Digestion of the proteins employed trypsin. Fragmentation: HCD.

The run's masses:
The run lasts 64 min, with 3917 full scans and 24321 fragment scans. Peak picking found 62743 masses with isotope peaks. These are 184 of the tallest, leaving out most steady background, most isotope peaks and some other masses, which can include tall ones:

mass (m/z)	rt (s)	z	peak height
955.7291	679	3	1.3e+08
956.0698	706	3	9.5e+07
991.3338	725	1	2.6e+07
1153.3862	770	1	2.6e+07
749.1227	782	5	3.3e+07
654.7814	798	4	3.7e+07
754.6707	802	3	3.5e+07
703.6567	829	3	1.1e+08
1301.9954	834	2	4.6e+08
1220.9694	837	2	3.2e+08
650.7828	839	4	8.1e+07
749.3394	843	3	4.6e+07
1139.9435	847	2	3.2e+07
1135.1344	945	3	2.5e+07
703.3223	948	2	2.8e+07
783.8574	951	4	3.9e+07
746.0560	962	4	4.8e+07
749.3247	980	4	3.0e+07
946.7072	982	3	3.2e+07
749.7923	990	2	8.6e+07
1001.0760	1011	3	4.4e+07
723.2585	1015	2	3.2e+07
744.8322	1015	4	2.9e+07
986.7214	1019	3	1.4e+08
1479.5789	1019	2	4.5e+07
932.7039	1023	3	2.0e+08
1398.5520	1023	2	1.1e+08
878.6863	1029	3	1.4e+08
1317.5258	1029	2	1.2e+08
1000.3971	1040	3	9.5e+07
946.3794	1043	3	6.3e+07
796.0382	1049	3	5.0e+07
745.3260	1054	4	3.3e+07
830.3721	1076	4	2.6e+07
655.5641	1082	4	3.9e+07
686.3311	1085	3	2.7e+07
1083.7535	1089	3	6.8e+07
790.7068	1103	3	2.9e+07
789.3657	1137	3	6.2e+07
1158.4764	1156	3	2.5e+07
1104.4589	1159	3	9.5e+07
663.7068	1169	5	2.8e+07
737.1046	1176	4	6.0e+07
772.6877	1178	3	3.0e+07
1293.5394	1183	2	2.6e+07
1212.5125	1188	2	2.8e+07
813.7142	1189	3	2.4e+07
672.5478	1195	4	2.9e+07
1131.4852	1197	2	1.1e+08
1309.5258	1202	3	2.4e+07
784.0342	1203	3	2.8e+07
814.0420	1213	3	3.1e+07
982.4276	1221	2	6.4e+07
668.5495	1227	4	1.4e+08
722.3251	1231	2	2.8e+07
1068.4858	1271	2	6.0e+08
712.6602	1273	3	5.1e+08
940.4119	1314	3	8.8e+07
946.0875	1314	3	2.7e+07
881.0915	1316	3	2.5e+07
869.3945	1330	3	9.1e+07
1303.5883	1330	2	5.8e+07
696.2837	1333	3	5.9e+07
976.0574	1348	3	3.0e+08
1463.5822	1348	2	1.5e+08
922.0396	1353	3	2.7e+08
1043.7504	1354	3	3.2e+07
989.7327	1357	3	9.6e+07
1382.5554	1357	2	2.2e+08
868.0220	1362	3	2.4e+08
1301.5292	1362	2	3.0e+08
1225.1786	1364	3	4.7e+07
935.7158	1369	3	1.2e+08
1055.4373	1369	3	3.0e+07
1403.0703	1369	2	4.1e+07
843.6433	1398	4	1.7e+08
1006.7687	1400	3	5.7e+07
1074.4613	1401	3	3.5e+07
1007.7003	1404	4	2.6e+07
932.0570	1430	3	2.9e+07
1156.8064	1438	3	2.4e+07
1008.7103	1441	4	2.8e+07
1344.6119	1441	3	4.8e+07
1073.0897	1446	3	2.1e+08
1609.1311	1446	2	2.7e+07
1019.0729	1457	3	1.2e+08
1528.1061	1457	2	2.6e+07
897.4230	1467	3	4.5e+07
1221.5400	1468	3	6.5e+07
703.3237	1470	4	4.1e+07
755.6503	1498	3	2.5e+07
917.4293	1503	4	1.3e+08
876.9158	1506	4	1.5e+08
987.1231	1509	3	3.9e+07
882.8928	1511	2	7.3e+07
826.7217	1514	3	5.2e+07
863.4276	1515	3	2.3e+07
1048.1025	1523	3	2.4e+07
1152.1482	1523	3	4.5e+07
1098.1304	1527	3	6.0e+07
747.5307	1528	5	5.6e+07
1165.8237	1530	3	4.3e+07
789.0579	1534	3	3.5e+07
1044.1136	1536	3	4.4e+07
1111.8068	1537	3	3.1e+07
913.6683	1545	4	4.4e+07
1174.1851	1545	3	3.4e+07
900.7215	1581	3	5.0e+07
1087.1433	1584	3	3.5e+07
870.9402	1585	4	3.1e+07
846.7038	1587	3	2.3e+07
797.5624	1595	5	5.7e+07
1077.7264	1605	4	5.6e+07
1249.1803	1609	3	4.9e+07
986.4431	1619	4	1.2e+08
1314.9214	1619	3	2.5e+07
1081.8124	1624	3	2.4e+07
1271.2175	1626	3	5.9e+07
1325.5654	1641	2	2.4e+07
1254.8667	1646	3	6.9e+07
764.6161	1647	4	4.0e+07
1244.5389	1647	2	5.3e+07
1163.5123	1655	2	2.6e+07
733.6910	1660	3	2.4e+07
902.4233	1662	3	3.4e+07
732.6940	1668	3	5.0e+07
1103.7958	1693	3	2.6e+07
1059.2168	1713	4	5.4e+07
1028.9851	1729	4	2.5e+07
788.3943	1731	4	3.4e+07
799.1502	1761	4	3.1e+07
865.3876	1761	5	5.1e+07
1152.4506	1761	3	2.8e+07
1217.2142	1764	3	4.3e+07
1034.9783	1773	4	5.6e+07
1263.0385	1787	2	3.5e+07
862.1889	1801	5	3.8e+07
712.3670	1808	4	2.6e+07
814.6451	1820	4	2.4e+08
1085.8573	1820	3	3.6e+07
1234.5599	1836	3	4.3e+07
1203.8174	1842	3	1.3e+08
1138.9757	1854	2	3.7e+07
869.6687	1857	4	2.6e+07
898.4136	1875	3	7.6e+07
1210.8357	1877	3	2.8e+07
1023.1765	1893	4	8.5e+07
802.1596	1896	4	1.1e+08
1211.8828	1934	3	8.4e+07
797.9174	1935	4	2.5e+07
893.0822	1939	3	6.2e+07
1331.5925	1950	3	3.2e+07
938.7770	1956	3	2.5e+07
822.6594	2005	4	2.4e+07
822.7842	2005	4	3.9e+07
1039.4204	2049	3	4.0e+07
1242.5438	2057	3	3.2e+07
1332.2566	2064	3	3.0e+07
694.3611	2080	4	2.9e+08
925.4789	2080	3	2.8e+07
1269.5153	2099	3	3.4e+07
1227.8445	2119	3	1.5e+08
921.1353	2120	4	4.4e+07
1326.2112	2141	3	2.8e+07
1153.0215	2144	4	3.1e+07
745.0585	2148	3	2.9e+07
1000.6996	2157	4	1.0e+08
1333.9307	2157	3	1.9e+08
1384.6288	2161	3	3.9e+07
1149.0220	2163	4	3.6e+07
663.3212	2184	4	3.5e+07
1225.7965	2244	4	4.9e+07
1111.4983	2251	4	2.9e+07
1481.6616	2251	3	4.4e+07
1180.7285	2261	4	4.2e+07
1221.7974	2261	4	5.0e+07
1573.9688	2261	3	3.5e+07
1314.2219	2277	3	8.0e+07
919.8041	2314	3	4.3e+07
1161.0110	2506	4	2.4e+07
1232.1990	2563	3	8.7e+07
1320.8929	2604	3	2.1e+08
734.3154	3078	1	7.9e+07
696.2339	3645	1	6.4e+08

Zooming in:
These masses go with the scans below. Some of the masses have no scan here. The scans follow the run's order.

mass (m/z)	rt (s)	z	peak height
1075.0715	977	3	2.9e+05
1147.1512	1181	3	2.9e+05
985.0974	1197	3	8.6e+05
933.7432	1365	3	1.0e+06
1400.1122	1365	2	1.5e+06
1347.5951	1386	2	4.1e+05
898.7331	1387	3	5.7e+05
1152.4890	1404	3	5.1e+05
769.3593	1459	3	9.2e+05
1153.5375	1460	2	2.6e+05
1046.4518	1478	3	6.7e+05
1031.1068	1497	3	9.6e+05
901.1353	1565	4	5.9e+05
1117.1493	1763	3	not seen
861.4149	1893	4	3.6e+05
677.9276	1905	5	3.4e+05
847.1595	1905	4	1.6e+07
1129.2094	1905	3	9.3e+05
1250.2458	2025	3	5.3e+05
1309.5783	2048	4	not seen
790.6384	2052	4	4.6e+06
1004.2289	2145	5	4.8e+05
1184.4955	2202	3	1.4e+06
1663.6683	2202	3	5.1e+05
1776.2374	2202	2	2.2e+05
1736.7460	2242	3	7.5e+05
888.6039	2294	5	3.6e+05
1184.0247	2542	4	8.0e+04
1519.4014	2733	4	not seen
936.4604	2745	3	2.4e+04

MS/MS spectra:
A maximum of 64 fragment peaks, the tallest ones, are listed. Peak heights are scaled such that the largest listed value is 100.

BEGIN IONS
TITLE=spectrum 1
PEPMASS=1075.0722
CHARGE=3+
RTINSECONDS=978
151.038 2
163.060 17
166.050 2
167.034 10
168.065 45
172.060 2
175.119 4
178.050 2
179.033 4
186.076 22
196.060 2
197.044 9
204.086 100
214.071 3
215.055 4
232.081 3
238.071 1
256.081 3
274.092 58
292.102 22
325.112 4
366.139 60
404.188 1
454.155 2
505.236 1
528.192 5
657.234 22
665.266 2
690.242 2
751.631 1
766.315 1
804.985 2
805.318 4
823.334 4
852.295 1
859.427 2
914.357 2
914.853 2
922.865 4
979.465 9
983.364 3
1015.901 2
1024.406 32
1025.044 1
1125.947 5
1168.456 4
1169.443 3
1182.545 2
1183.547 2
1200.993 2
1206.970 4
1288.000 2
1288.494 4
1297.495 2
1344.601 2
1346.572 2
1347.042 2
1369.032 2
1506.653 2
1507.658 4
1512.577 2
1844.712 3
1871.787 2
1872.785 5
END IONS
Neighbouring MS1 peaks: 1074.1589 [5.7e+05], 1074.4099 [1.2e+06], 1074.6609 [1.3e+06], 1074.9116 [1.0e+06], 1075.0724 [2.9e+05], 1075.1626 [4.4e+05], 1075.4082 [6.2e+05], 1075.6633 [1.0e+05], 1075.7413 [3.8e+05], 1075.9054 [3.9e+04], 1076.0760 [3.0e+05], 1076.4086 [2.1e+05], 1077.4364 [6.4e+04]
Ion assignments:
204.086  HexNAc
366.139  HexHexNAc
168.065  HexNAc-2H2O
1024.406  Y1++
186.076  HexNAc-H2O
1125.947  Y2++
528.192  Hex2HexNAc
823.334  y7+
1168.456  y10+
922.865  Y0++
805.318  y7-H2O+
1288.494  Y4++ isotope
175.119  y1+
1206.970  Y3++
1844.712  Y0+
983.364  y8+
1369.032  Y5++
1297.495  y11+
665.266  y5+
1512.577  y13+
1288.000  Y4++
804.985  Y3+++
404.188  y3+
505.236  y4+
766.315  y6+
Interpretation: FANNTEGQC[Carbamidomethyl]GTC[Carbamidomethyl]TNDR with an N-glycan of about 1378 Da, composition not settled - 0.90

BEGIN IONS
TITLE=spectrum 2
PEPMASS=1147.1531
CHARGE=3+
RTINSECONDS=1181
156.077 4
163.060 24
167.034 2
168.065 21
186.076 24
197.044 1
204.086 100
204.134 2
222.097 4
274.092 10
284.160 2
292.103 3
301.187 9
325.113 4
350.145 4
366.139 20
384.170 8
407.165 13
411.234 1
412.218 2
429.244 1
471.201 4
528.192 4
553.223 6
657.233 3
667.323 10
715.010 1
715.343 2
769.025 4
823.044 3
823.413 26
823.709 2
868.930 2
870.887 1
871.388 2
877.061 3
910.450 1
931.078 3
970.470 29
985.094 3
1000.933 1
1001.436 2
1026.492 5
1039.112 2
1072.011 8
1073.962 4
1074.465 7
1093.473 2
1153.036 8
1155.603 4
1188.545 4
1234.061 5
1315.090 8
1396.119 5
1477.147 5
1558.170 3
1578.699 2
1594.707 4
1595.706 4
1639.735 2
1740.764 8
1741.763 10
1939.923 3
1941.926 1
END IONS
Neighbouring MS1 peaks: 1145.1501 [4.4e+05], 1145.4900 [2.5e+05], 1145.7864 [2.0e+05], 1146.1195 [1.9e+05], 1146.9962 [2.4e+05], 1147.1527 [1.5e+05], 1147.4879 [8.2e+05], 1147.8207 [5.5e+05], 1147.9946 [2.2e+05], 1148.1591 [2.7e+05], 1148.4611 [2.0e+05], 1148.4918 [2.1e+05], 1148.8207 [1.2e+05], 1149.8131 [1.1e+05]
Ion assignments:
204.086  HexNAc
970.470  Y1++
186.076  HexNAc-H2O
168.065  HexNAc-2H2O
366.139  HexHexNAc
407.165  b4-NH3+
301.187  y3+
1072.011  Y2++
1153.036  Y3++
1315.090  Y5++
1234.061  Y4++
528.192  Hex2HexNAc
1155.603  y11+
769.025  Y3+++
1939.923  Y1+
877.061  Y5+++
823.044  Y4+++
715.343  Y2+++ isotope
868.930  Y0++
204.134  y2+
412.218  y4-NH3+
284.160  y3-NH3+
411.234  y4-H2O+
429.244  y4+
715.010  Y2+++
Interpretation: TANHSAPSLENSVQPGK carrying about 1703 Da of N-glycan of unsettled composition - 0.90

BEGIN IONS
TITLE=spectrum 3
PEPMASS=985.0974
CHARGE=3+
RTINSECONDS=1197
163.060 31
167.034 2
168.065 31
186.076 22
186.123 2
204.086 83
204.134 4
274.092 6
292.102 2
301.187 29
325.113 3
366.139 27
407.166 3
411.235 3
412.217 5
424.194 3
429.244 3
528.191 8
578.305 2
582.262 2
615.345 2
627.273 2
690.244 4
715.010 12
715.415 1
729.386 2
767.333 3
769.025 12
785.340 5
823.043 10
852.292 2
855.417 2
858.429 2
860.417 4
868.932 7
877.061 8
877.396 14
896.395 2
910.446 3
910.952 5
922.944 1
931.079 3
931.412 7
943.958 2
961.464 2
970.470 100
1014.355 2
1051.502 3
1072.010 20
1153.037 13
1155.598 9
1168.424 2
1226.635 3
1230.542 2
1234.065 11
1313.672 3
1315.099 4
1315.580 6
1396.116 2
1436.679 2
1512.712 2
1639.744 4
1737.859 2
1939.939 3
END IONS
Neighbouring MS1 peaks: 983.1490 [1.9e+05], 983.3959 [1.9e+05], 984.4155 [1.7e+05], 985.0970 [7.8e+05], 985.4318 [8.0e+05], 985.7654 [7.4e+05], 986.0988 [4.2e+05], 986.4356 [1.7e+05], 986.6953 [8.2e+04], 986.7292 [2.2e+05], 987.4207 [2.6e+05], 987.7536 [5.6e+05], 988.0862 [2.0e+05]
Ion assignments:
970.470  Y1++
204.086  HexNAc
168.065  HexNAc-2H2O
301.187  y3+
366.139  HexHexNAc
186.076  HexNAc-H2O
1072.010  Y2++
877.396  Y5+++ isotope
1153.037  Y3++
769.025  Y3+++
715.010  Y2+++
1234.065  Y4++
823.043  Y4+++
1155.598  y11+
528.191  Hex2HexNAc
877.061  Y5+++
868.932  Y0++
412.217  y4-NH3+
204.134  y2+
1315.099  Y5++
1939.939  Y1+
1226.635  y12+
429.244  y4+
411.235  y4-H2O+
1313.672  y13+
407.166  b4-NH3+
424.194  b4+
582.262  b6+
186.123  y2-H2O+
858.429  y8+
578.305  y11++
1436.679  b14+
615.345  y6+
729.386  y7+
Interpretation: TANHSAPSLENSVQPGK plus an N-glycan near 1216 Da; its composition is open - 0.90

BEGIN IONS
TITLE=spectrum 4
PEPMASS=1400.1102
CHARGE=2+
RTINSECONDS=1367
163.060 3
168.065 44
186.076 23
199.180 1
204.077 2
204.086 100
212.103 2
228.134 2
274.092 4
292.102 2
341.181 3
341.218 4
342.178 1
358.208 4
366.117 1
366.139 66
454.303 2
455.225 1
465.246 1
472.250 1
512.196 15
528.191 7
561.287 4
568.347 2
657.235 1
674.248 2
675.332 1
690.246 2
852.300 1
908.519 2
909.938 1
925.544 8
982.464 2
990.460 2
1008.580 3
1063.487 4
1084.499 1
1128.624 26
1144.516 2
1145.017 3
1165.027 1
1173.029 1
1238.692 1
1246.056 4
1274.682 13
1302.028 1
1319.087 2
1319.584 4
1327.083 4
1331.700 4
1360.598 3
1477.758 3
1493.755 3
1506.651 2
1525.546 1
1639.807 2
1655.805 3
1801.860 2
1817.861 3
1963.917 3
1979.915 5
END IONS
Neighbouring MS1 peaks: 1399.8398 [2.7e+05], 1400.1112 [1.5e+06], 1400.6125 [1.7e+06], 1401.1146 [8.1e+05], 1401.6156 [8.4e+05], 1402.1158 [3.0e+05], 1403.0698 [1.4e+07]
Ion assignments:
204.086  HexNAc
366.139  HexHexNAc
168.065  HexNAc-2H2O
1128.624  Y1+
186.076  HexNAc-H2O
512.196  HexHexNAcFuc
1274.682  Y1+Fuc+
925.544  Y0+
528.191  Hex2HexNAc
358.208  y3+
341.218  b3+
1331.700  Y2+
341.181  y3-NH3+
1817.861  Y5+
1477.758  Y2+Fuc+
1493.755  Y3+
1655.805  Y4+
228.134  internal-LN
568.347  b5+
454.303  b4+
212.103  internal-NP
472.250  y4+
455.225  y4-NH3+
342.178  internal-NIN
199.180  a2+
Interpretation: LLNINPNK, glycosylated (about 1874 Da of glycan, composition uncertain) - 0.90

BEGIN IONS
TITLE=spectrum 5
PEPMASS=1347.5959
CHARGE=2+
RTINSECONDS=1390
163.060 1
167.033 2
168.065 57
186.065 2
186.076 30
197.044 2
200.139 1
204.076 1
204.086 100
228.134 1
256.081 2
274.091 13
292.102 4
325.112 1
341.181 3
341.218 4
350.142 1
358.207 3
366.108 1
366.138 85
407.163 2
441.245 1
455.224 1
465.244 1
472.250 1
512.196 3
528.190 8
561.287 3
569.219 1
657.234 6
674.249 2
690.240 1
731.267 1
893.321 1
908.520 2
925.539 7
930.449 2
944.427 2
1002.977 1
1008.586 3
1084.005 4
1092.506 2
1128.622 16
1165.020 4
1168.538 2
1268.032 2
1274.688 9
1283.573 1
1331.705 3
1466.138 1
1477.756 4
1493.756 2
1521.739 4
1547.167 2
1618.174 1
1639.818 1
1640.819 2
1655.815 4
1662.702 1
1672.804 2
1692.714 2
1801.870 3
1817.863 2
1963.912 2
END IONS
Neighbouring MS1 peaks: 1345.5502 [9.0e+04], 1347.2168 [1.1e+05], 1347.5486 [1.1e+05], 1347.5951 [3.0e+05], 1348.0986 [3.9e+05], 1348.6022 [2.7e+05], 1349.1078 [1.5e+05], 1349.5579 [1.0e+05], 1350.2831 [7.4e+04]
Ion assignments:
204.086  HexNAc
366.138  HexHexNAc
168.065  HexNAc-2H2O
186.076  HexNAc-H2O
1128.622  Y1+
1274.688  Y1+Fuc+
528.190  Hex2HexNAc
925.539  Y0+
1477.756  Y2+Fuc+
341.218  b3+
1655.815  Y4+
1331.705  Y2+
358.207  y3+
512.196  HexHexNAcFuc
341.181  y3-NH3+
1817.863  Y5+
1493.756  Y3+
228.134  internal-LN
200.139  internal-LN-CO
455.224  y4-NH3+
472.250  y4+
Interpretation: LLNINPNK with an N-glycan of about 1769 Da, composition not settled - 0.90

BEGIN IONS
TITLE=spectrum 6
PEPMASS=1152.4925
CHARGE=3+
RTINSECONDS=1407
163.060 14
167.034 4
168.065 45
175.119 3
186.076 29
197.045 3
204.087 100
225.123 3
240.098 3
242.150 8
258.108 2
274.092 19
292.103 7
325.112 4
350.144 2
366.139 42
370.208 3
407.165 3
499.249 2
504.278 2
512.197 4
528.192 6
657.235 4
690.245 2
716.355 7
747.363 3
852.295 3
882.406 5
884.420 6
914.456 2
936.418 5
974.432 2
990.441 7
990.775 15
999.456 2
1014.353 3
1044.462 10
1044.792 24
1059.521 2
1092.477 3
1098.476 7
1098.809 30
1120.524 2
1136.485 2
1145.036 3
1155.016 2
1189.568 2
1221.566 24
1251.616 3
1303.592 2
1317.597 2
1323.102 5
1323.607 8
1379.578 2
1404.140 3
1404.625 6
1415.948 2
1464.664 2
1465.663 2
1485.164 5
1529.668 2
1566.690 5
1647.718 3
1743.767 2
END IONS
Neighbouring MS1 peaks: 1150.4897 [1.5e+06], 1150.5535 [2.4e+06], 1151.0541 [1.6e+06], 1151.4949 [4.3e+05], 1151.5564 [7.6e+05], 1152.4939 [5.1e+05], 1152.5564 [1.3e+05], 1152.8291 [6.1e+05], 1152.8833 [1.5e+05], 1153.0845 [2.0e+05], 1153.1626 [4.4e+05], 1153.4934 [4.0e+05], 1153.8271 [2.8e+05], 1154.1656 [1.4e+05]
Ion assignments:
204.087  HexNAc
168.065  HexNAc-2H2O
366.139  HexHexNAc
186.076  HexNAc-H2O
1044.792  Y5+++ isotope
1221.566  Y1++
1044.462  Y5+++
1323.607  Y2++ isotope
242.150  b2+
990.441  y19-H2O++
528.192  Hex2HexNAc
1485.164  Y4++
882.406  Y2+++
936.418  Y3+++
1323.102  Y2++
370.208  b3+
175.119  y1+
240.098  internal-QE-H2O
1404.140  Y3++
225.123  b2-NH3+
258.108  internal-QE
499.249  b4+
350.144  internal-DHP
914.456  b9+
999.456  y19++
Interpretation: IQQESLGSAPLM[Oxidation]GDDHPNASR carrying about 1216 Da of N-glycan of unsettled composition - 0.90

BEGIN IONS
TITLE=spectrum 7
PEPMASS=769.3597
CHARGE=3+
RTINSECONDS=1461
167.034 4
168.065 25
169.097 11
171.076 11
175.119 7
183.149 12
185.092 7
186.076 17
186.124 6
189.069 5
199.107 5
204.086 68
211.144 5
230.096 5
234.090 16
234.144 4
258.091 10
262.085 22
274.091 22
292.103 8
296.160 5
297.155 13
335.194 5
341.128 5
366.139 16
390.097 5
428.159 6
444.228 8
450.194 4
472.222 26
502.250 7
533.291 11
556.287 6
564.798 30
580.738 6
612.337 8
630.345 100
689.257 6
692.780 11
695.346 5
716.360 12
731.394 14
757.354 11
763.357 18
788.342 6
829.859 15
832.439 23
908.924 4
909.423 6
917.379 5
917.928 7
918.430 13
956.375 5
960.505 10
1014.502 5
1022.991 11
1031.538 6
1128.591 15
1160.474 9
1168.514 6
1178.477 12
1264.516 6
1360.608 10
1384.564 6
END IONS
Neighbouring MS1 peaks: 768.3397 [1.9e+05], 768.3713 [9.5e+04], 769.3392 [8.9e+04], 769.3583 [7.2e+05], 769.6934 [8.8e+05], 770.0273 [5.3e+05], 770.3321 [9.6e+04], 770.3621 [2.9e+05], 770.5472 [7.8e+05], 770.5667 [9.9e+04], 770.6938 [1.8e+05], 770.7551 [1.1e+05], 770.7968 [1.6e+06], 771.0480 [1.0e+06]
Ion assignments:
630.345  y6+
564.798  y11++
472.222  b4+
832.439  y8+
262.085  b2+
763.357  prec-H2O+++
234.090  a2+
1128.591  y11+
731.394  y7+
297.155  internal-PAQ
918.430  y18++ isotope
1178.477  b11+
183.149  internal-PL-CO
169.097  internal-PA
533.291  y5+
1022.991  y20++
960.505  y9+
258.091  internal-PC[Carbamidomethyl]
1160.474  b11-H2O+
444.228  a4+
612.337  y6-H2O+
917.928  y18++
185.092  internal-SP
909.423  y18-NH3++
1031.538  y10+
556.287  y11-NH3++
695.346  y14++
1014.502  y10-NH3+
341.128  b3-H2O+
211.144  internal-PL
230.096  internal-PC[Carbamidomethyl]-CO
199.107  internal-TP
917.379  b8+
296.160  internal-TPP
335.194  y3+
908.924  y18-H2O++
234.144  y2+
Interpretation: C[Carbamidomethyl]TPLPC[Carbamidomethyl]STSSSPAQTTPPTTSK - 0.99

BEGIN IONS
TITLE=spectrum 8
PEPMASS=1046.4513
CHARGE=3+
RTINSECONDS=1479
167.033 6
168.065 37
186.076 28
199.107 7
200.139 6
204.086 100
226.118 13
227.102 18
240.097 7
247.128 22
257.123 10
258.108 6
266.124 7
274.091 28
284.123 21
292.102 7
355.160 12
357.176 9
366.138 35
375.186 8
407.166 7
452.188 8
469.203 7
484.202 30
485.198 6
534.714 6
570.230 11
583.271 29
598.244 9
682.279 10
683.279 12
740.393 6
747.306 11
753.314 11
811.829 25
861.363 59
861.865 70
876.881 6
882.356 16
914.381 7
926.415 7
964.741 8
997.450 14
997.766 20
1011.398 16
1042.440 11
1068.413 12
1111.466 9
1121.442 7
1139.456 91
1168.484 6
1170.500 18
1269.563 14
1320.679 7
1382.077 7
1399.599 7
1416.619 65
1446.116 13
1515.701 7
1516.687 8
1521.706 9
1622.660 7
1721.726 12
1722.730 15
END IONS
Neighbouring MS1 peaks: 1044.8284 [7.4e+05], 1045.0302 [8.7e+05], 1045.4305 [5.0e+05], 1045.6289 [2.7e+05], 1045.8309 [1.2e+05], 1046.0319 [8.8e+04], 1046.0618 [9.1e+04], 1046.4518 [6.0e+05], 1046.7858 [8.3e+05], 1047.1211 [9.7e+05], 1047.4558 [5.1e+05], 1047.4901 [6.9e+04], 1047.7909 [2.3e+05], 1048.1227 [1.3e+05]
Ion assignments:
1139.456  b12+
861.865  b18++ isotope
1416.619  y14+
861.363  b18++
484.202  internal-PEGAE
583.271  internal-PEGAEV
811.829  b17++
247.128  y2+
284.123  internal-PEG
227.102  internal-PE
882.356  b9+
1011.398  b10+
1722.730  b18+ isotope
1446.116  b30++
226.118  internal-PQ
1721.726  b18+
1068.413  b11+
355.160  internal-EGAP
683.279  b14++
753.314  b8+
747.306  b16++
570.230  b12++
682.279  b7+
257.123  internal-QQ
1111.466  a12+
357.176  y3-H2O+
598.244  internal-PQGGEE
375.186  y3+
452.188  b5+
266.124  b3+
469.203  internal-PQGGE
1382.077  b29++
240.097  internal-EGA-H2O
1121.442  b12-H2O+
199.107  internal-PE-CO
1622.660  b17+
1399.599  y14-NH3+
258.108  internal-EGA
534.714  b11++
Interpretation: GAHGETEAEEGAPEGAEVPQGGEETSGAQQVE - 0.90

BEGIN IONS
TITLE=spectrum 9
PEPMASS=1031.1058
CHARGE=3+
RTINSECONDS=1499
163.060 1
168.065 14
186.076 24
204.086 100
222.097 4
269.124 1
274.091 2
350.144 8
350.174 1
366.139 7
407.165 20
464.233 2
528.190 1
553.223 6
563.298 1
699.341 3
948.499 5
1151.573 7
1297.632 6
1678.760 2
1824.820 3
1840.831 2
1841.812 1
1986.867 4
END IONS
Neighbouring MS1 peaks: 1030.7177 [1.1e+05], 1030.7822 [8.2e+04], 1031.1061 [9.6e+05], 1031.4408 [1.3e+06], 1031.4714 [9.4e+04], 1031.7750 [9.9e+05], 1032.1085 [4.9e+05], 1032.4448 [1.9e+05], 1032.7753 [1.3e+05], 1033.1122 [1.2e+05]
Ion assignments:
204.086  HexNAc
186.076  HexNAc-H2O
168.065  HexNAc-2H2O
366.139  HexHexNAc
1151.573  Y1+
1297.632  Y1+Fuc+
948.499  Y0+
464.233  y3+
1678.760  Y4+
1840.831  Y5+
528.190  Hex2HexNAc
563.298  y4+
269.124  b3-H2O+
Interpretation: NATVVWMK carrying about 2143 Da of N-glycan of unsettled composition - 0.90

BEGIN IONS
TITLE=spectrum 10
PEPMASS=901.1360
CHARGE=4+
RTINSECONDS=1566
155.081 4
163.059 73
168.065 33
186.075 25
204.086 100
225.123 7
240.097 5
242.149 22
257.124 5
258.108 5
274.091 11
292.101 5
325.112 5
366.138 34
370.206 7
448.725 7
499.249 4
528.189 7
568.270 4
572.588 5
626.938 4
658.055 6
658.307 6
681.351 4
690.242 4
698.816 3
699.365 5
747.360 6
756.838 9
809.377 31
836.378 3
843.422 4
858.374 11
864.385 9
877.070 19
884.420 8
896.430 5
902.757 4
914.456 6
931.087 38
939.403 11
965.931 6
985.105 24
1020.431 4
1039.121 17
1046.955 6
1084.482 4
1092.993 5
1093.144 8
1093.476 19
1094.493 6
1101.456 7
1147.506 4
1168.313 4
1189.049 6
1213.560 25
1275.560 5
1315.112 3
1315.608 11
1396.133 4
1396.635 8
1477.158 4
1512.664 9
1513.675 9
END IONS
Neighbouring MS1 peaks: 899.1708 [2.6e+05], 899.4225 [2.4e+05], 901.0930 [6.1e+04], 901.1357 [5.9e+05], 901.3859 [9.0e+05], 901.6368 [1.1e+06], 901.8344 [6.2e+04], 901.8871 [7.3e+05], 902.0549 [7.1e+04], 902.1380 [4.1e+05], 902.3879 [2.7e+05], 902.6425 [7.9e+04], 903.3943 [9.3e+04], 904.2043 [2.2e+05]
Ion assignments:
204.086  HexNAc
931.087  Y3+++
366.138  HexHexNAc
168.065  HexNAc-2H2O
809.377  Y1+++
186.075  HexNAc-H2O
1213.560  Y1++
985.105  Y4+++
242.149  b2+
877.070  Y2+++
1039.121  Y5+++
1396.635  Y3++ isotope
528.189  Hex2HexNAc
225.123  b2-NH3+
370.206  b3+
914.456  b9+
658.307  Y2++++ isotope
658.055  Y2++++
258.108  internal-QE
699.365  b6+
257.124  internal-QQ
240.097  internal-QE-H2O
499.249  b4+
1396.133  Y3++
1477.158  Y4++
843.422  b8+
568.270  b5-H2O+
1315.112  Y2++
Interpretation: IQQESLGSAPLMGDDHPNASR, glycosylated (about 1378 Da of glycan, composition uncertain) - 0.90

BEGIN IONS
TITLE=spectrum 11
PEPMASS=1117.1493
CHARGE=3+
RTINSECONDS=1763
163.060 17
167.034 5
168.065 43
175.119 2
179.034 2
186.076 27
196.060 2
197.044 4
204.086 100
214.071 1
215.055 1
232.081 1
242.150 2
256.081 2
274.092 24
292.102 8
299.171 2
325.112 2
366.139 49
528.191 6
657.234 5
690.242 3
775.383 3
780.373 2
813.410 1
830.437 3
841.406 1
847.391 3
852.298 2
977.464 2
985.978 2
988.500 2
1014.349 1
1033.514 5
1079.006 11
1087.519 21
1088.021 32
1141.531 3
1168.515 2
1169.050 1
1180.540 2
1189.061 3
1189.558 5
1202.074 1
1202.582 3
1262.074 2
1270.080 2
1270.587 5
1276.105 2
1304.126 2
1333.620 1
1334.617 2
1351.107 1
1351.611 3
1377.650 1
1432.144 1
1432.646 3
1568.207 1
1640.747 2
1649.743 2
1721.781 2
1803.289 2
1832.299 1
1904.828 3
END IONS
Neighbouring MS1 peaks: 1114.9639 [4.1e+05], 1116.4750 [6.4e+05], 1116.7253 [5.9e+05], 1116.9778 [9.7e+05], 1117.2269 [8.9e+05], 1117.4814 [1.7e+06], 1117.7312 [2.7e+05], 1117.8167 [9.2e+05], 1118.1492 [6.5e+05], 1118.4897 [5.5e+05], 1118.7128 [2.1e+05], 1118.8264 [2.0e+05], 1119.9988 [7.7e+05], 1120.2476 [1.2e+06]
Ion assignments:
204.086  HexNAc
366.139  HexHexNAc
168.065  HexNAc-2H2O
1088.021  Y1++ isotope
186.076  HexNAc-H2O
1087.519  Y1++
528.191  Hex2HexNAc
1189.558  Y2++ isotope
1270.587  Y3++ isotope
1432.646  Y5++ isotope
1189.061  Y2++
1351.611  Y4++ isotope
1141.531  b10+
830.437  y9+
1270.080  Y3++
299.171  b3+
985.978  Y0++
1649.743  b16-NH3+
242.150  b2+
1351.107  Y4++
813.410  y9-NH3+
1377.650  b13-NH3+
1432.144  Y5++
Interpretation: LQGLENWGQDPGVSANASK, glycosylated (about 1378 Da of glycan, composition uncertain) - 0.90

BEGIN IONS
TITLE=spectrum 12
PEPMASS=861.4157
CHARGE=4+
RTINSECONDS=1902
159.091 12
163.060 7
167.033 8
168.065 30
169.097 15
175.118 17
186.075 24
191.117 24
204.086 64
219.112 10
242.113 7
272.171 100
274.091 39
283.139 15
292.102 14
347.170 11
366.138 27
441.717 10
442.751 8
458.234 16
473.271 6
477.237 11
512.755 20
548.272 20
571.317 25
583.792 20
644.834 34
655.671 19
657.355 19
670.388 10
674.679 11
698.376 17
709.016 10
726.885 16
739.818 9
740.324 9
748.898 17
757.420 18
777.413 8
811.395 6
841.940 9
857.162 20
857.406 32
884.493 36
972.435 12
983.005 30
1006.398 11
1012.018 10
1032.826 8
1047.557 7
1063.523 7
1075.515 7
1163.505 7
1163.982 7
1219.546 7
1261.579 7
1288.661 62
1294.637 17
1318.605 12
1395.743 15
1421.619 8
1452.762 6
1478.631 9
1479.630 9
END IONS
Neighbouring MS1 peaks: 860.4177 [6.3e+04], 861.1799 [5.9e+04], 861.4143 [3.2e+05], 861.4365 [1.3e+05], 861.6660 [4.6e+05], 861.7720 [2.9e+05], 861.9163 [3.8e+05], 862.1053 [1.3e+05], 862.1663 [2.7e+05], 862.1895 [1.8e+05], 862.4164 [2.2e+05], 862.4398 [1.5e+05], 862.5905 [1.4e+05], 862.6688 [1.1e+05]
Ion assignments:
857.406  prec-NH3++++ isotope
983.005  y19++
191.117  a2+
857.162  prec-NH3++++
657.355  y7+
655.671  y19+++
698.376  y14++
748.898  y15++
283.139  internal-PAN
1395.743  y14+
159.091  imm(W)
1318.605  b11+
347.170  b3+
219.112  b2+
709.016  y20+++
740.324  b12++ isotope
1479.630  b12+ isotope
1478.631  b12+
739.818  b12++
841.940  y16++
1032.826  y28+++
1219.546  b10+
1075.515  y29+++
473.271  y5+
Interpretation: AFQYVETH[Carbamidomethyl]GEVC[Carbamidomethyl]PANWTPDSPTIKPSPAASK - 0.20; alternatively AFQYVE[Carbamidomethyl]THGEVC[Carbamidomethyl]PANWTPDSPTIKPSPAASK - 0.10; alternatively AFQYVETHGE[Carbamidomethyl]VC[Carbamidomethyl]PANWTPDSPTIKPSPAASK - 0.10; alternatively other - 0.60

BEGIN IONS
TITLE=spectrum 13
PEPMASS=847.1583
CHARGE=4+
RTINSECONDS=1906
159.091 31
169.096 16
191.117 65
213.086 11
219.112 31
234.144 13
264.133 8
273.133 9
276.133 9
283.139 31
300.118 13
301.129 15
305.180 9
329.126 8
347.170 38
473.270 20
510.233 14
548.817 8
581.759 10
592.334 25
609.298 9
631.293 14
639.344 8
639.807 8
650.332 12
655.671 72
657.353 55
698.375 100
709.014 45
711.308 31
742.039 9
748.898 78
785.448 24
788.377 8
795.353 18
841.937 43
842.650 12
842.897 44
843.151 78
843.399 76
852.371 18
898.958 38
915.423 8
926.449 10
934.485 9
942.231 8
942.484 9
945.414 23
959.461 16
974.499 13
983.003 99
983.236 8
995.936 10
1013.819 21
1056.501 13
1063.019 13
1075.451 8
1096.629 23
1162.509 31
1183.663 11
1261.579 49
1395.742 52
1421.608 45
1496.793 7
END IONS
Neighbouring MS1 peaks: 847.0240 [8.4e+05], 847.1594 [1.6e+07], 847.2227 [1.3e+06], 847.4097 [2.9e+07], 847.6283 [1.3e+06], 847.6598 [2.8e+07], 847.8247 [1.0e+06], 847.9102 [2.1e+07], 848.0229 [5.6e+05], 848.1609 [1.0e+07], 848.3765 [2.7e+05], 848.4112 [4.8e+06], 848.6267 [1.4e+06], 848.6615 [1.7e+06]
Ion assignments:
698.375  y14++
983.003  y19++
843.151  prec-NH3++++ isotope
748.898  y15++
843.399  prec-NH3++++ 2nd isotope
655.671  y19+++
191.117  a2+
657.353  y7+
1395.742  y14+
1261.579  b11+
1421.608  b12+
709.014  y20+++
842.897  prec-NH3++++
841.937  y16++
898.958  y17++
347.170  b3+
1162.509  b10+
283.139  internal-PAN
219.112  b2+
159.091  imm(W)
711.308  b12++
592.334  y12++
785.448  y8+
945.414  b16++
1096.629  y11+
1013.819  y28+++
473.270  y5+
795.353  b14++
852.371  b15++
169.096  internal-PA
959.461  y27+++
301.129  internal-NW
631.293  b11++
510.233  b4+
1063.019  y20++
300.118  internal-PDS
234.144  y2+
974.499  y19-NH3++
1056.501  y29+++
842.650  prec-H2O++++
1183.663  y12+
213.086  internal-PD
926.449  y26+++
995.936  b17++
581.759  b10++
742.039  y21+++
276.133  internal-FQ
305.180  y3+
273.133  internal-NW-CO
609.298  b5+
934.485  y18++
639.344  y7-H2O+
548.817  y11++
329.126  internal-C[Carbamidomethyl]PA
1496.793  y15+
Interpretation: AFQYVETHGEVC[Carbamidomethyl]PANWTPDSPTIKPSPAASK - 0.99

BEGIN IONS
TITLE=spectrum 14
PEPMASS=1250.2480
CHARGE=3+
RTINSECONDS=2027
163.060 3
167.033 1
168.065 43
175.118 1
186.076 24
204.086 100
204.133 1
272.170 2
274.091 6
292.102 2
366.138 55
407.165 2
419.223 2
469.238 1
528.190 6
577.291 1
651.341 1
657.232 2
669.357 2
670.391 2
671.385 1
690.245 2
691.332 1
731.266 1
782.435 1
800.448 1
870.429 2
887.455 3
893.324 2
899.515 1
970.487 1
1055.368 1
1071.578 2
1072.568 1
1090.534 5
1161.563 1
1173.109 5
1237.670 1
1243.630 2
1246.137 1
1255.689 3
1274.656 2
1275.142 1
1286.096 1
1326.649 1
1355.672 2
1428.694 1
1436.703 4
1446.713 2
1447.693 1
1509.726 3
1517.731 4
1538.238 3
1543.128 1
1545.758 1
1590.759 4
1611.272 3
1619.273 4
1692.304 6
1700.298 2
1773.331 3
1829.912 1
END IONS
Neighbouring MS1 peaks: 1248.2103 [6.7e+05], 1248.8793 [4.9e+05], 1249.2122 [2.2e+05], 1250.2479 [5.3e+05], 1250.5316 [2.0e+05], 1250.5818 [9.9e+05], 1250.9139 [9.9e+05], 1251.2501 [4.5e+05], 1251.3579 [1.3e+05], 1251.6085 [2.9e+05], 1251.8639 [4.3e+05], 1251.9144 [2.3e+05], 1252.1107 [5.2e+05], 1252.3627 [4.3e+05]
Ion assignments:
204.086  HexNAc
366.138  HexHexNAc
168.065  HexNAc-2H2O
186.076  HexNAc-H2O
528.190  Hex2HexNAc
1173.109  Y1++
1517.731  Y5++
1436.703  Y4++
887.455  y9+
1255.689  b13+
870.429  y9-NH3+
1274.656  Y2++
1355.672  Y3++
669.357  b7-H2O+
419.223  y4+
1243.630  y13+
1246.137  Y1+Fuc++
577.291  y6+
469.238  b5-H2O+
691.332  y7+
1237.670  b13-H2O+
800.448  b8+
782.435  b8-H2O+
899.515  b9+
204.133  y2+
Interpretation: SLTQGSLIVGDLAPVNGTSQGK with an N-glycan of about 1607 Da, composition not settled - 0.90

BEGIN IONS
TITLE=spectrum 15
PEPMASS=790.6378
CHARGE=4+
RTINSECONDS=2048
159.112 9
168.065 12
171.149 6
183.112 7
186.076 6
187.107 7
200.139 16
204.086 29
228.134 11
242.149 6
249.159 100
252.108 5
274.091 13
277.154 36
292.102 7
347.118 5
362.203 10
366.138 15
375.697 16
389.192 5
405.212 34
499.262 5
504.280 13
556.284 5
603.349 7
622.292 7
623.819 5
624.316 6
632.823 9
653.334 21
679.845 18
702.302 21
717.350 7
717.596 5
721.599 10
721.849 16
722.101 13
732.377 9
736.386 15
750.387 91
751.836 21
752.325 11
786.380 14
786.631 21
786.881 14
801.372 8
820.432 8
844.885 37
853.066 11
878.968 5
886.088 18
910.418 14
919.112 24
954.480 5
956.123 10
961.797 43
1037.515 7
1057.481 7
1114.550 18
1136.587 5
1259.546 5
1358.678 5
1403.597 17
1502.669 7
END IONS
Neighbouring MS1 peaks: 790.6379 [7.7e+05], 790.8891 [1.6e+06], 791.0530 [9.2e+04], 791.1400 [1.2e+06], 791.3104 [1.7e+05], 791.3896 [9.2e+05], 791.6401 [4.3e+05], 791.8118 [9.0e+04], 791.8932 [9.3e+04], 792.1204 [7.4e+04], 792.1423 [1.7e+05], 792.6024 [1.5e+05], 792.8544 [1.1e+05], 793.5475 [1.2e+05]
Ion assignments:
249.159  a2+
750.387  y7+
961.797  y26+++
844.885  y16++
277.154  b2+
405.212  b3+
919.112  y25+++
786.631  prec-NH3++++ isotope
653.334  y6+
702.302  y13++
751.836  y14++
679.845  b11++
886.088  y24+++
1403.597  y13+
721.849  y26++++ isotope
375.697  y7++
200.139  internal-QV-CO
736.386  b12++
786.881  prec-NH3++++ 2nd isotope
786.380  prec-NH3++++
910.418  y8+
504.280  b4+
722.101  y26++++ 2nd isotope
853.066  y23+++
228.134  internal-QV
721.599  y26++++
362.203  y3+
732.377  y7-H2O+
159.112  internal-SV-CO
801.372  y15++
820.432  b14-H2O++
603.349  b5+
1057.481  y9+
1502.669  y14+
187.107  internal-SV
242.149  internal-IQ
252.108  internal-HN
347.118  internal-GSSD
556.284  y5+
878.968  b15++
499.262  y4+
1358.678  b11+
389.192  internal-PPGH
1259.546  y11+
Interpretation: YIQVVYLHNNNISVVGSSDFC[Carbamidomethyl]PPGHNTK - 0.99

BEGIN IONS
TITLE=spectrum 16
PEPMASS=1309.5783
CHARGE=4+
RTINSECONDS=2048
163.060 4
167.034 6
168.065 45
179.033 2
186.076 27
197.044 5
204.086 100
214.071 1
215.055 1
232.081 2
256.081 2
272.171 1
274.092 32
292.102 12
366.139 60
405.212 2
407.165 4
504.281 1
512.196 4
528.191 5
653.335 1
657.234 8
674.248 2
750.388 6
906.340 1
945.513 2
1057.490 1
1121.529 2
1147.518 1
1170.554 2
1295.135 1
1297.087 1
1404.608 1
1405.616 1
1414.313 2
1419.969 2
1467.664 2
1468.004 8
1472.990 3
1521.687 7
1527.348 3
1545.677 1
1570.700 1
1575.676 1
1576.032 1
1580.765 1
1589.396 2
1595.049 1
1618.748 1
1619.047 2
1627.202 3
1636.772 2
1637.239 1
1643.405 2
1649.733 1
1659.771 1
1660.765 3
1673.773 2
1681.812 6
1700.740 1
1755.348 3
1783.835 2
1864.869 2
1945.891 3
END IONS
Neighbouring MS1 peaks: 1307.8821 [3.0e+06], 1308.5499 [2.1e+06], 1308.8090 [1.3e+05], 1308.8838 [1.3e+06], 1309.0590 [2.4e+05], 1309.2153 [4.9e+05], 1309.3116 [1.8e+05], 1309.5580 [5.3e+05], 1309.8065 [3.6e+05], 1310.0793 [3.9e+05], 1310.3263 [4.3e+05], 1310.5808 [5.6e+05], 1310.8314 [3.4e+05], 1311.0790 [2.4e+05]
Ion assignments: none made
Interpretation: none found

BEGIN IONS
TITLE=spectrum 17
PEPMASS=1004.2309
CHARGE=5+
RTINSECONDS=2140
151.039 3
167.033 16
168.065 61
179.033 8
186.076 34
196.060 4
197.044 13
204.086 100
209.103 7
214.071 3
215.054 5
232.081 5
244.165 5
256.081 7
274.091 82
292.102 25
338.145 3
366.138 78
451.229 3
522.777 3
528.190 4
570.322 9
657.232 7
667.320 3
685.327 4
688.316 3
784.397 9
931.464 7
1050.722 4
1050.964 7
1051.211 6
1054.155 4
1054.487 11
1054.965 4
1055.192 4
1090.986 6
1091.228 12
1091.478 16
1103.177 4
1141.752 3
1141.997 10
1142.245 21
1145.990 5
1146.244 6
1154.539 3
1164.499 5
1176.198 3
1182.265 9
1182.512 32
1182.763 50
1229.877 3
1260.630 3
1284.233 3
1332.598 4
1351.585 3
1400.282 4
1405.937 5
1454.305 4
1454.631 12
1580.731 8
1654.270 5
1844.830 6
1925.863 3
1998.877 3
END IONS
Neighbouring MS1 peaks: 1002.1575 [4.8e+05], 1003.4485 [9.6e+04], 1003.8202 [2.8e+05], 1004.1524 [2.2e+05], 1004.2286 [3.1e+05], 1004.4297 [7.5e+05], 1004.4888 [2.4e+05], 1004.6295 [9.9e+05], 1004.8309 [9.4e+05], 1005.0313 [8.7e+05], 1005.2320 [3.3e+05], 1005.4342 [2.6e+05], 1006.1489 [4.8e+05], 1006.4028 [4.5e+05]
Ion assignments:
204.086  HexNAc
274.091  NeuAc-H2O
366.138  HexHexNAc
168.065  HexNAc-2H2O
186.076  HexNAc-H2O
292.102  NeuAc
1054.487  Y1+++ isotope
784.397  b7+
1580.731  Y1++
209.103  b2+
657.232  HexHexNAcNeuAc
931.464  b8+
528.190  Hex2HexNAc
685.327  b6+
1054.155  Y1+++
688.316  y6+
1260.630  b11+
1154.539  y10+
1229.877  Y4+++
522.777  b9++
667.320  b6-H2O+
338.145  b3+
451.229  b4+
Interpretation: HAELSFVFLTDGVTGNDSLHESAHSMR, glycosylated (about 2060 Da of glycan, composition uncertain) - 0.90

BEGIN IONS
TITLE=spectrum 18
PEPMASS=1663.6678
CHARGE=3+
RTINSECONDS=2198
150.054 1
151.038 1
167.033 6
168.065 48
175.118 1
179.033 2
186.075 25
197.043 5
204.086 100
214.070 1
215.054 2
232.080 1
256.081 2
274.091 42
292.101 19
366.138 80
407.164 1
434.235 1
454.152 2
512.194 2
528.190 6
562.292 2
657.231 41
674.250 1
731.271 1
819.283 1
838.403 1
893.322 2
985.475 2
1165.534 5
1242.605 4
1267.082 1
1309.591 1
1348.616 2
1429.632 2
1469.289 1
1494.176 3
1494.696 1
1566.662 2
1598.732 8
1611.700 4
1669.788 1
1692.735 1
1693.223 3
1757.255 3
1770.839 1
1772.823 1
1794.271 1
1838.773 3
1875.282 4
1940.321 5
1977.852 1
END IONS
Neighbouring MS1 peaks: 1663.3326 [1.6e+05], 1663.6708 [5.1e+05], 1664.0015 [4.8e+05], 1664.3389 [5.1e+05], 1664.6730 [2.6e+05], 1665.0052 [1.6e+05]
Ion assignments:
204.086  HexNAc
366.138  HexHexNAc
168.065  HexNAc-2H2O
274.091  NeuAc-H2O
657.231  HexHexNAcNeuAc
186.075  HexNAc-H2O
292.101  NeuAc
1598.732  y15+
528.190  Hex2HexNAc
1165.534  Y1++
1242.605  y11+
512.194  HexHexNAcFuc
985.475  y8+
562.292  y5+
175.118  y1+
1669.788  y16+
1267.082  Y2++
838.403  y7+
434.235  y4+
1770.839  y17+
Interpretation: ENLTAPGSDSAVFFEQGTTR with an N-glycan of about 2862 Da, composition not settled - 0.90

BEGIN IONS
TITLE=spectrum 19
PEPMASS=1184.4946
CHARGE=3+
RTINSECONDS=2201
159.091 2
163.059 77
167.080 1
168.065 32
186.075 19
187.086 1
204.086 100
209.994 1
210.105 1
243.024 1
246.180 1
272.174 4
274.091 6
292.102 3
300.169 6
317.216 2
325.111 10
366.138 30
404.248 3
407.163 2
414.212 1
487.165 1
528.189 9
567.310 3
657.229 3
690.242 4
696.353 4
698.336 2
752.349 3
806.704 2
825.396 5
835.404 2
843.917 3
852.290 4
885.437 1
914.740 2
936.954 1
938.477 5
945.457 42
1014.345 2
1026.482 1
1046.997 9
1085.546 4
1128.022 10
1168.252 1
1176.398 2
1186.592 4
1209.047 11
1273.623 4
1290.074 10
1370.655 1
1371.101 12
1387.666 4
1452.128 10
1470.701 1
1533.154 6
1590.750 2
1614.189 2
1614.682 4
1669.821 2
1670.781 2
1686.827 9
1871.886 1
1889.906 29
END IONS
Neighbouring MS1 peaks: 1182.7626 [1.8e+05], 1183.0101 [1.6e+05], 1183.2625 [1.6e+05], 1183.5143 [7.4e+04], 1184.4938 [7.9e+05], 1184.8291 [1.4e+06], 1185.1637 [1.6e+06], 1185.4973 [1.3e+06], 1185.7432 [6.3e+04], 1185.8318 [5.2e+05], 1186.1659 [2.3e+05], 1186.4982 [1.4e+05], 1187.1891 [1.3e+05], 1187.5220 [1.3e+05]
Ion assignments:
204.086  HexNAc
945.457  Y1++
168.065  HexNAc-2H2O
366.138  HexHexNAc
1889.906  Y1+
186.075  HexNAc-H2O
1209.047  Y4++
1128.022  Y3++
1290.074  Y5++
528.189  Hex2HexNAc
1046.997  Y2++
1686.827  Y0+
300.169  b2+
938.477  y8+
825.396  y7+
1273.623  y11+
272.174  a2+
1085.546  y9+
1186.592  y10+
696.353  y6+
1387.666  y12+
843.917  Y0++
567.310  y5+
404.248  y4+
752.349  Y3+++
698.336  Y2+++
159.091  imm(W)
317.216  y3+
246.180  y2+
414.212  b3+
Interpretation: LWNSTFLEEYSAVK with an N-glycan of about 1865 Da, composition not settled - 0.90

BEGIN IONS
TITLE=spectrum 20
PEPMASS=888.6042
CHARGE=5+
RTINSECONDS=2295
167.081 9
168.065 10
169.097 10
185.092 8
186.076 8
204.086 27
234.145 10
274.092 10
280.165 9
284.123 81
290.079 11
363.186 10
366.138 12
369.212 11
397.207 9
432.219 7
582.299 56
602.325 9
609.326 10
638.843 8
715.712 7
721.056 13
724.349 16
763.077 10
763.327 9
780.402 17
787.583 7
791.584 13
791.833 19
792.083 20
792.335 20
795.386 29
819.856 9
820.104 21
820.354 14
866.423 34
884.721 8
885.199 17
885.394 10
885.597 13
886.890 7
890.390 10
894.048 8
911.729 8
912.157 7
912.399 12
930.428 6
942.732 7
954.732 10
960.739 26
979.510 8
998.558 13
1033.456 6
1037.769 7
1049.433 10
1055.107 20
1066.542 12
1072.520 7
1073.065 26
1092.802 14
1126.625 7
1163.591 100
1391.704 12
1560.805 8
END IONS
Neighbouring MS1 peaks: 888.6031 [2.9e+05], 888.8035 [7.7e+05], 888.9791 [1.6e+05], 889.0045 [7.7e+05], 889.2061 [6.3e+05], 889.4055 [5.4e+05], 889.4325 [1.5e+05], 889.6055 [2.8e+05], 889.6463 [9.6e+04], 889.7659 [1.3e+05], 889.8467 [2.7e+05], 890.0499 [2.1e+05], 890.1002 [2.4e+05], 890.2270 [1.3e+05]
Ion assignments:
1163.591  y11+
284.123  internal-PAD
582.299  y11++
866.423  y8+
795.386  y7+
960.739  b22+++
1055.107  b25+++
780.402  y15++
885.199  prec-NH3^5
724.349  y6+
1092.802  b26+++
885.597  prec-NH3^5 2nd isotope
1391.704  y13+
1066.542  y10+
369.212  internal-PSLA
290.079  b2+
363.186  y3+
169.097  internal-PA
234.145  y2+
885.394  prec-NH3^5 isotope
609.326  y5+
167.081  internal-PS-H2O
397.207  internal-PADL
638.843  y12++
185.092  internal-PS
979.510  y9+
911.729  b21+++
Interpretation: EC[Carbamidomethyl]C[Carbamidomethyl]EK[Hex]PLLEKSHC[Carbamidomethyl]IAEVENDEM[Oxidation]PADLPSLAADFVESK - 0.20; alternatively EC[Carbamidomethyl]C[Carbamidomethyl]EK[Hex]P[Oxidation]LLEKSHC[Carbamidomethyl]IAEVENDEMPADLPSLAADFVESK - 0.10; alternatively EC[Carbamidomethyl]C[Carbamidomethyl]EKPLLEK[Hex]SHC[Carbamidomethyl]IAEVENDEM[Oxidation]PADLPSLAADFVESK - 0.05; alternatively other - 0.65

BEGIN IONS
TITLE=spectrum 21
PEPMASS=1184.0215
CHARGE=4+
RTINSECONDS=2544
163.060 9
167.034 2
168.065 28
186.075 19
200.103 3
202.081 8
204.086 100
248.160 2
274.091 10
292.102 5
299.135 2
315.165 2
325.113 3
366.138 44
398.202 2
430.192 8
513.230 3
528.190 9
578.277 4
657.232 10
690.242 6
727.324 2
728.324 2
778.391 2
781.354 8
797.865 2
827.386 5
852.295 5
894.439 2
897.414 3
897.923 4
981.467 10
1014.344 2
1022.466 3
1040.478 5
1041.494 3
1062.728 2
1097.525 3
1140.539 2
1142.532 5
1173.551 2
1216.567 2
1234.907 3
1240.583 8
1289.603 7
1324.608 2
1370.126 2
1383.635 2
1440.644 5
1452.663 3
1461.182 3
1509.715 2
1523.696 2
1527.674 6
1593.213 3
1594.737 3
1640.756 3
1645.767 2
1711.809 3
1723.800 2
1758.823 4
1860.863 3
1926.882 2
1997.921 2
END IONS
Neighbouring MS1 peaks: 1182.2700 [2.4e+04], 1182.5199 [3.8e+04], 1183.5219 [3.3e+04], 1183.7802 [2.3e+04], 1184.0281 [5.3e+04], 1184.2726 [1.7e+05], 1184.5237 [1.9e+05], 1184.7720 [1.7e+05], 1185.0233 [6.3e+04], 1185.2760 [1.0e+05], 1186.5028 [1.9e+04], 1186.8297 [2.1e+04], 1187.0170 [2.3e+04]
Ion assignments:
204.086  HexNAc
366.138  HexHexNAc
168.065  HexNAc-2H2O
186.075  HexNAc-H2O
528.190  Hex2HexNAc
202.081  b2+
430.192  b4+
1240.583  Y1+++
1289.603  b12+
827.386  b8+
1142.532  b11+
1758.823  Y0++
897.923  y17++
578.277  y5+
200.103  internal-AQ
1594.737  b15+
513.230  internal-PSNVD
1452.663  b13+
1593.213  y30-NH3++
299.135  internal-PSN
778.391  y7+
398.202  internal-PSNV
728.324  b7+
1523.696  b14+
1324.608  y12+
315.165  b3+
248.160  y2+
1723.800  y16+
Interpretation: SNLDPSNVDSLFYAAQASQALSGC[Carbamidomethyl]EISISNETK with an N-glycan of about 1216 Da, composition not settled - 0.90

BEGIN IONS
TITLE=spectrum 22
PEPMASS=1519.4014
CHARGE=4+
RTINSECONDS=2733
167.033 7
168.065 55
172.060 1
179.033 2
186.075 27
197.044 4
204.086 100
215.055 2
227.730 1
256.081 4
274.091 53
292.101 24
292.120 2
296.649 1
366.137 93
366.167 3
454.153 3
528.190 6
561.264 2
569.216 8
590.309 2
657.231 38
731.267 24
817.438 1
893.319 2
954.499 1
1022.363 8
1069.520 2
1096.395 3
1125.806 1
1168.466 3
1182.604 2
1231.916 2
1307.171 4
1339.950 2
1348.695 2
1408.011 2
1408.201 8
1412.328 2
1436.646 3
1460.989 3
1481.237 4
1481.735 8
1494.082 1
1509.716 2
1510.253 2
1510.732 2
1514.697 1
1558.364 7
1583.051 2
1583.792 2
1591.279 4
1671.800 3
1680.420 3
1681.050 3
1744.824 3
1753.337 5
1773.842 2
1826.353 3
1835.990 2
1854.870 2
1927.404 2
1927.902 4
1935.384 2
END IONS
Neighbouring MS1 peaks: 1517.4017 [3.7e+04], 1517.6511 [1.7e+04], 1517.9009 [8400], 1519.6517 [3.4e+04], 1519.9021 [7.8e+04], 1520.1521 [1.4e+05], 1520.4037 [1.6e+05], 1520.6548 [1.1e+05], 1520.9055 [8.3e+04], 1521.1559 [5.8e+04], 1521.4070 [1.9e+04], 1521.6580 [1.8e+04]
Ion assignments:
204.086  HexNAc
366.137  HexHexNAc
168.065  HexNAc-2H2O
274.091  NeuAc-H2O
657.231  HexHexNAcNeuAc
186.075  HexNAc-H2O
292.101  NeuAc
1408.201  Y1++
1481.735  Y1+Fuc++ isotope
528.190  Hex2HexNAc
1481.237  Y1+Fuc++
1671.800  Y4++
1835.990  y15+
590.309  y5+
1182.604  y10+
561.264  b5+
1069.520  y9+
817.438  y7+
954.499  y8+
Interpretation: AFEN[Glycan:HexNAc5Hex7Fuc1NeuAc4]VTDLQWLILDHNLLENSK at M+2 - 0.90

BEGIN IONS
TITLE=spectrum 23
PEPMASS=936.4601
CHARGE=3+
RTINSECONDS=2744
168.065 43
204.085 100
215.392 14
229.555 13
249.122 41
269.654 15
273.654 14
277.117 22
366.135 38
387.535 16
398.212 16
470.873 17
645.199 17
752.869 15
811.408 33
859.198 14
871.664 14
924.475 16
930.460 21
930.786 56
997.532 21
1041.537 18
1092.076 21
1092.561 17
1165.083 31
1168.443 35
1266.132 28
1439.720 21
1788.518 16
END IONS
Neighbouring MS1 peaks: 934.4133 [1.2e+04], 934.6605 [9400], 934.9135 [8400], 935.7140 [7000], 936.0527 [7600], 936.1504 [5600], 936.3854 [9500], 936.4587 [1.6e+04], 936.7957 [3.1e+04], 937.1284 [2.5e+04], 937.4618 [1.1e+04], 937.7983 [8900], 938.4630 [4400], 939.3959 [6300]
Ion assignments:
930.786  prec-NH3+++
249.122  a2+
811.408  y7+
1165.083  y21++
1266.132  y23++
277.117  b2+
1439.720  y13+
930.460  prec-H2O+++
997.532  y18++
924.475  y8+
398.212  y3+
Interpretation: FETTM[Oxidation]TSWGLVVSSINNIAENVNHK - 0.90

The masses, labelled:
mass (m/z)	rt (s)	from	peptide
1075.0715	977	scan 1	FANNTEGQC[Carbamidomethyl]GTC[Carbamidomethyl]TNDR carrying about 1378 Da of N-glycan of unsettled composition
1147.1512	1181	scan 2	TANHSAPSLENSVQPGK with an N-glycan of about 1703 Da, composition not settled
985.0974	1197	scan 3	TANHSAPSLENSVQPGK, glycosylated (about 1216 Da of glycan, composition uncertain)
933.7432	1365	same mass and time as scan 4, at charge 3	LLNINPNK plus an N-glycan near 1874 Da; its composition is open
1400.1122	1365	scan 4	LLNINPNK, glycosylated (about 1874 Da of glycan, composition uncertain)
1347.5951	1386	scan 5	LLNINPNK carrying about 1769 Da of N-glycan of unsettled composition
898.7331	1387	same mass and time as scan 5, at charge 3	LLNINPNK plus an N-glycan near 1769 Da; its composition is open
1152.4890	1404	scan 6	IQQESLGSAPLM[Oxidation]GDDHPNASR plus an N-glycan near 1216 Da; its composition is open
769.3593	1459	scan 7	C[Carbamidomethyl]TPLPC[Carbamidomethyl]STSSSPAQTTPPTTSK
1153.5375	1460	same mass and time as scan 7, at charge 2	C[Carbamidomethyl]TPLPC[Carbamidomethyl]STSSSPAQTTPPTTSK
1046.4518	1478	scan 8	GAHGETEAEEGAPEGAEVPQGGEETSGAQQVE
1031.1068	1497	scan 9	NATVVWMK plus an N-glycan near 2143 Da; its composition is open
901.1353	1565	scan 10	IQQESLGSAPLMGDDHPNASR, glycosylated (about 1378 Da of glycan, composition uncertain)
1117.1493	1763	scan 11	LQGLENWGQDPGVSANASK, glycosylated (about 1378 Da of glycan, composition uncertain)
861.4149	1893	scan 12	AFQYVETH[Carbamidomethyl]GEVC[Carbamidomethyl]PANWTPDSPTIKPSPAASK (only a guess)
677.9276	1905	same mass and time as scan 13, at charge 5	AFQYVETHGEVC[Carbamidomethyl]PANWTPDSPTIKPSPAASK
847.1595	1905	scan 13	AFQYVETHGEVC[Carbamidomethyl]PANWTPDSPTIKPSPAASK
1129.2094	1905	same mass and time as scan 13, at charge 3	AFQYVETHGEVC[Carbamidomethyl]PANWTPDSPTIKPSPAASK
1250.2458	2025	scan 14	SLTQGSLIVGDLAPVNGTSQGK, glycosylated (about 1607 Da of glycan, composition uncertain)
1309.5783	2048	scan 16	not assigned
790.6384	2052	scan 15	YIQVVYLHNNNISVVGSSDFC[Carbamidomethyl]PPGHNTK
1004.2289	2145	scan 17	HAELSFVFLTDGVTGNDSLHESAHSMR plus an N-glycan near 2060 Da; its composition is open
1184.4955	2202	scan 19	LWNSTFLEEYSAVK with an N-glycan of about 1865 Da, composition not settled
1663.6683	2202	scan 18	ENLTAPGSDSAVFFEQGTTR plus an N-glycan near 2862 Da; its composition is open
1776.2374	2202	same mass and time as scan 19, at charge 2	LWNSTFLEEYSAVK carrying about 1865 Da of N-glycan of unsettled composition
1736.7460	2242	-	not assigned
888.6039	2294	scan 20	EC[Carbamidomethyl]C[Carbamidomethyl]EK[Hex]PLLEKSHC[Carbamidomethyl]IAEVENDEM[Oxidation]PADLPSLAADFVESK (only a guess)
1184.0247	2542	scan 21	SNLDPSNVDSLFYAAQASQALSGC[Carbamidomethyl]EISISNETK, glycosylated (about 1216 Da of glycan, composition uncertain)
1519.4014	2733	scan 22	AFEN[Glycan:HexNAc5Hex7Fuc1NeuAc4]VTDLQWLILDHNLLENSK at M+2
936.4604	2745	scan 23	FETTM[Oxidation]TSWGLVVSSINNIAENVNHK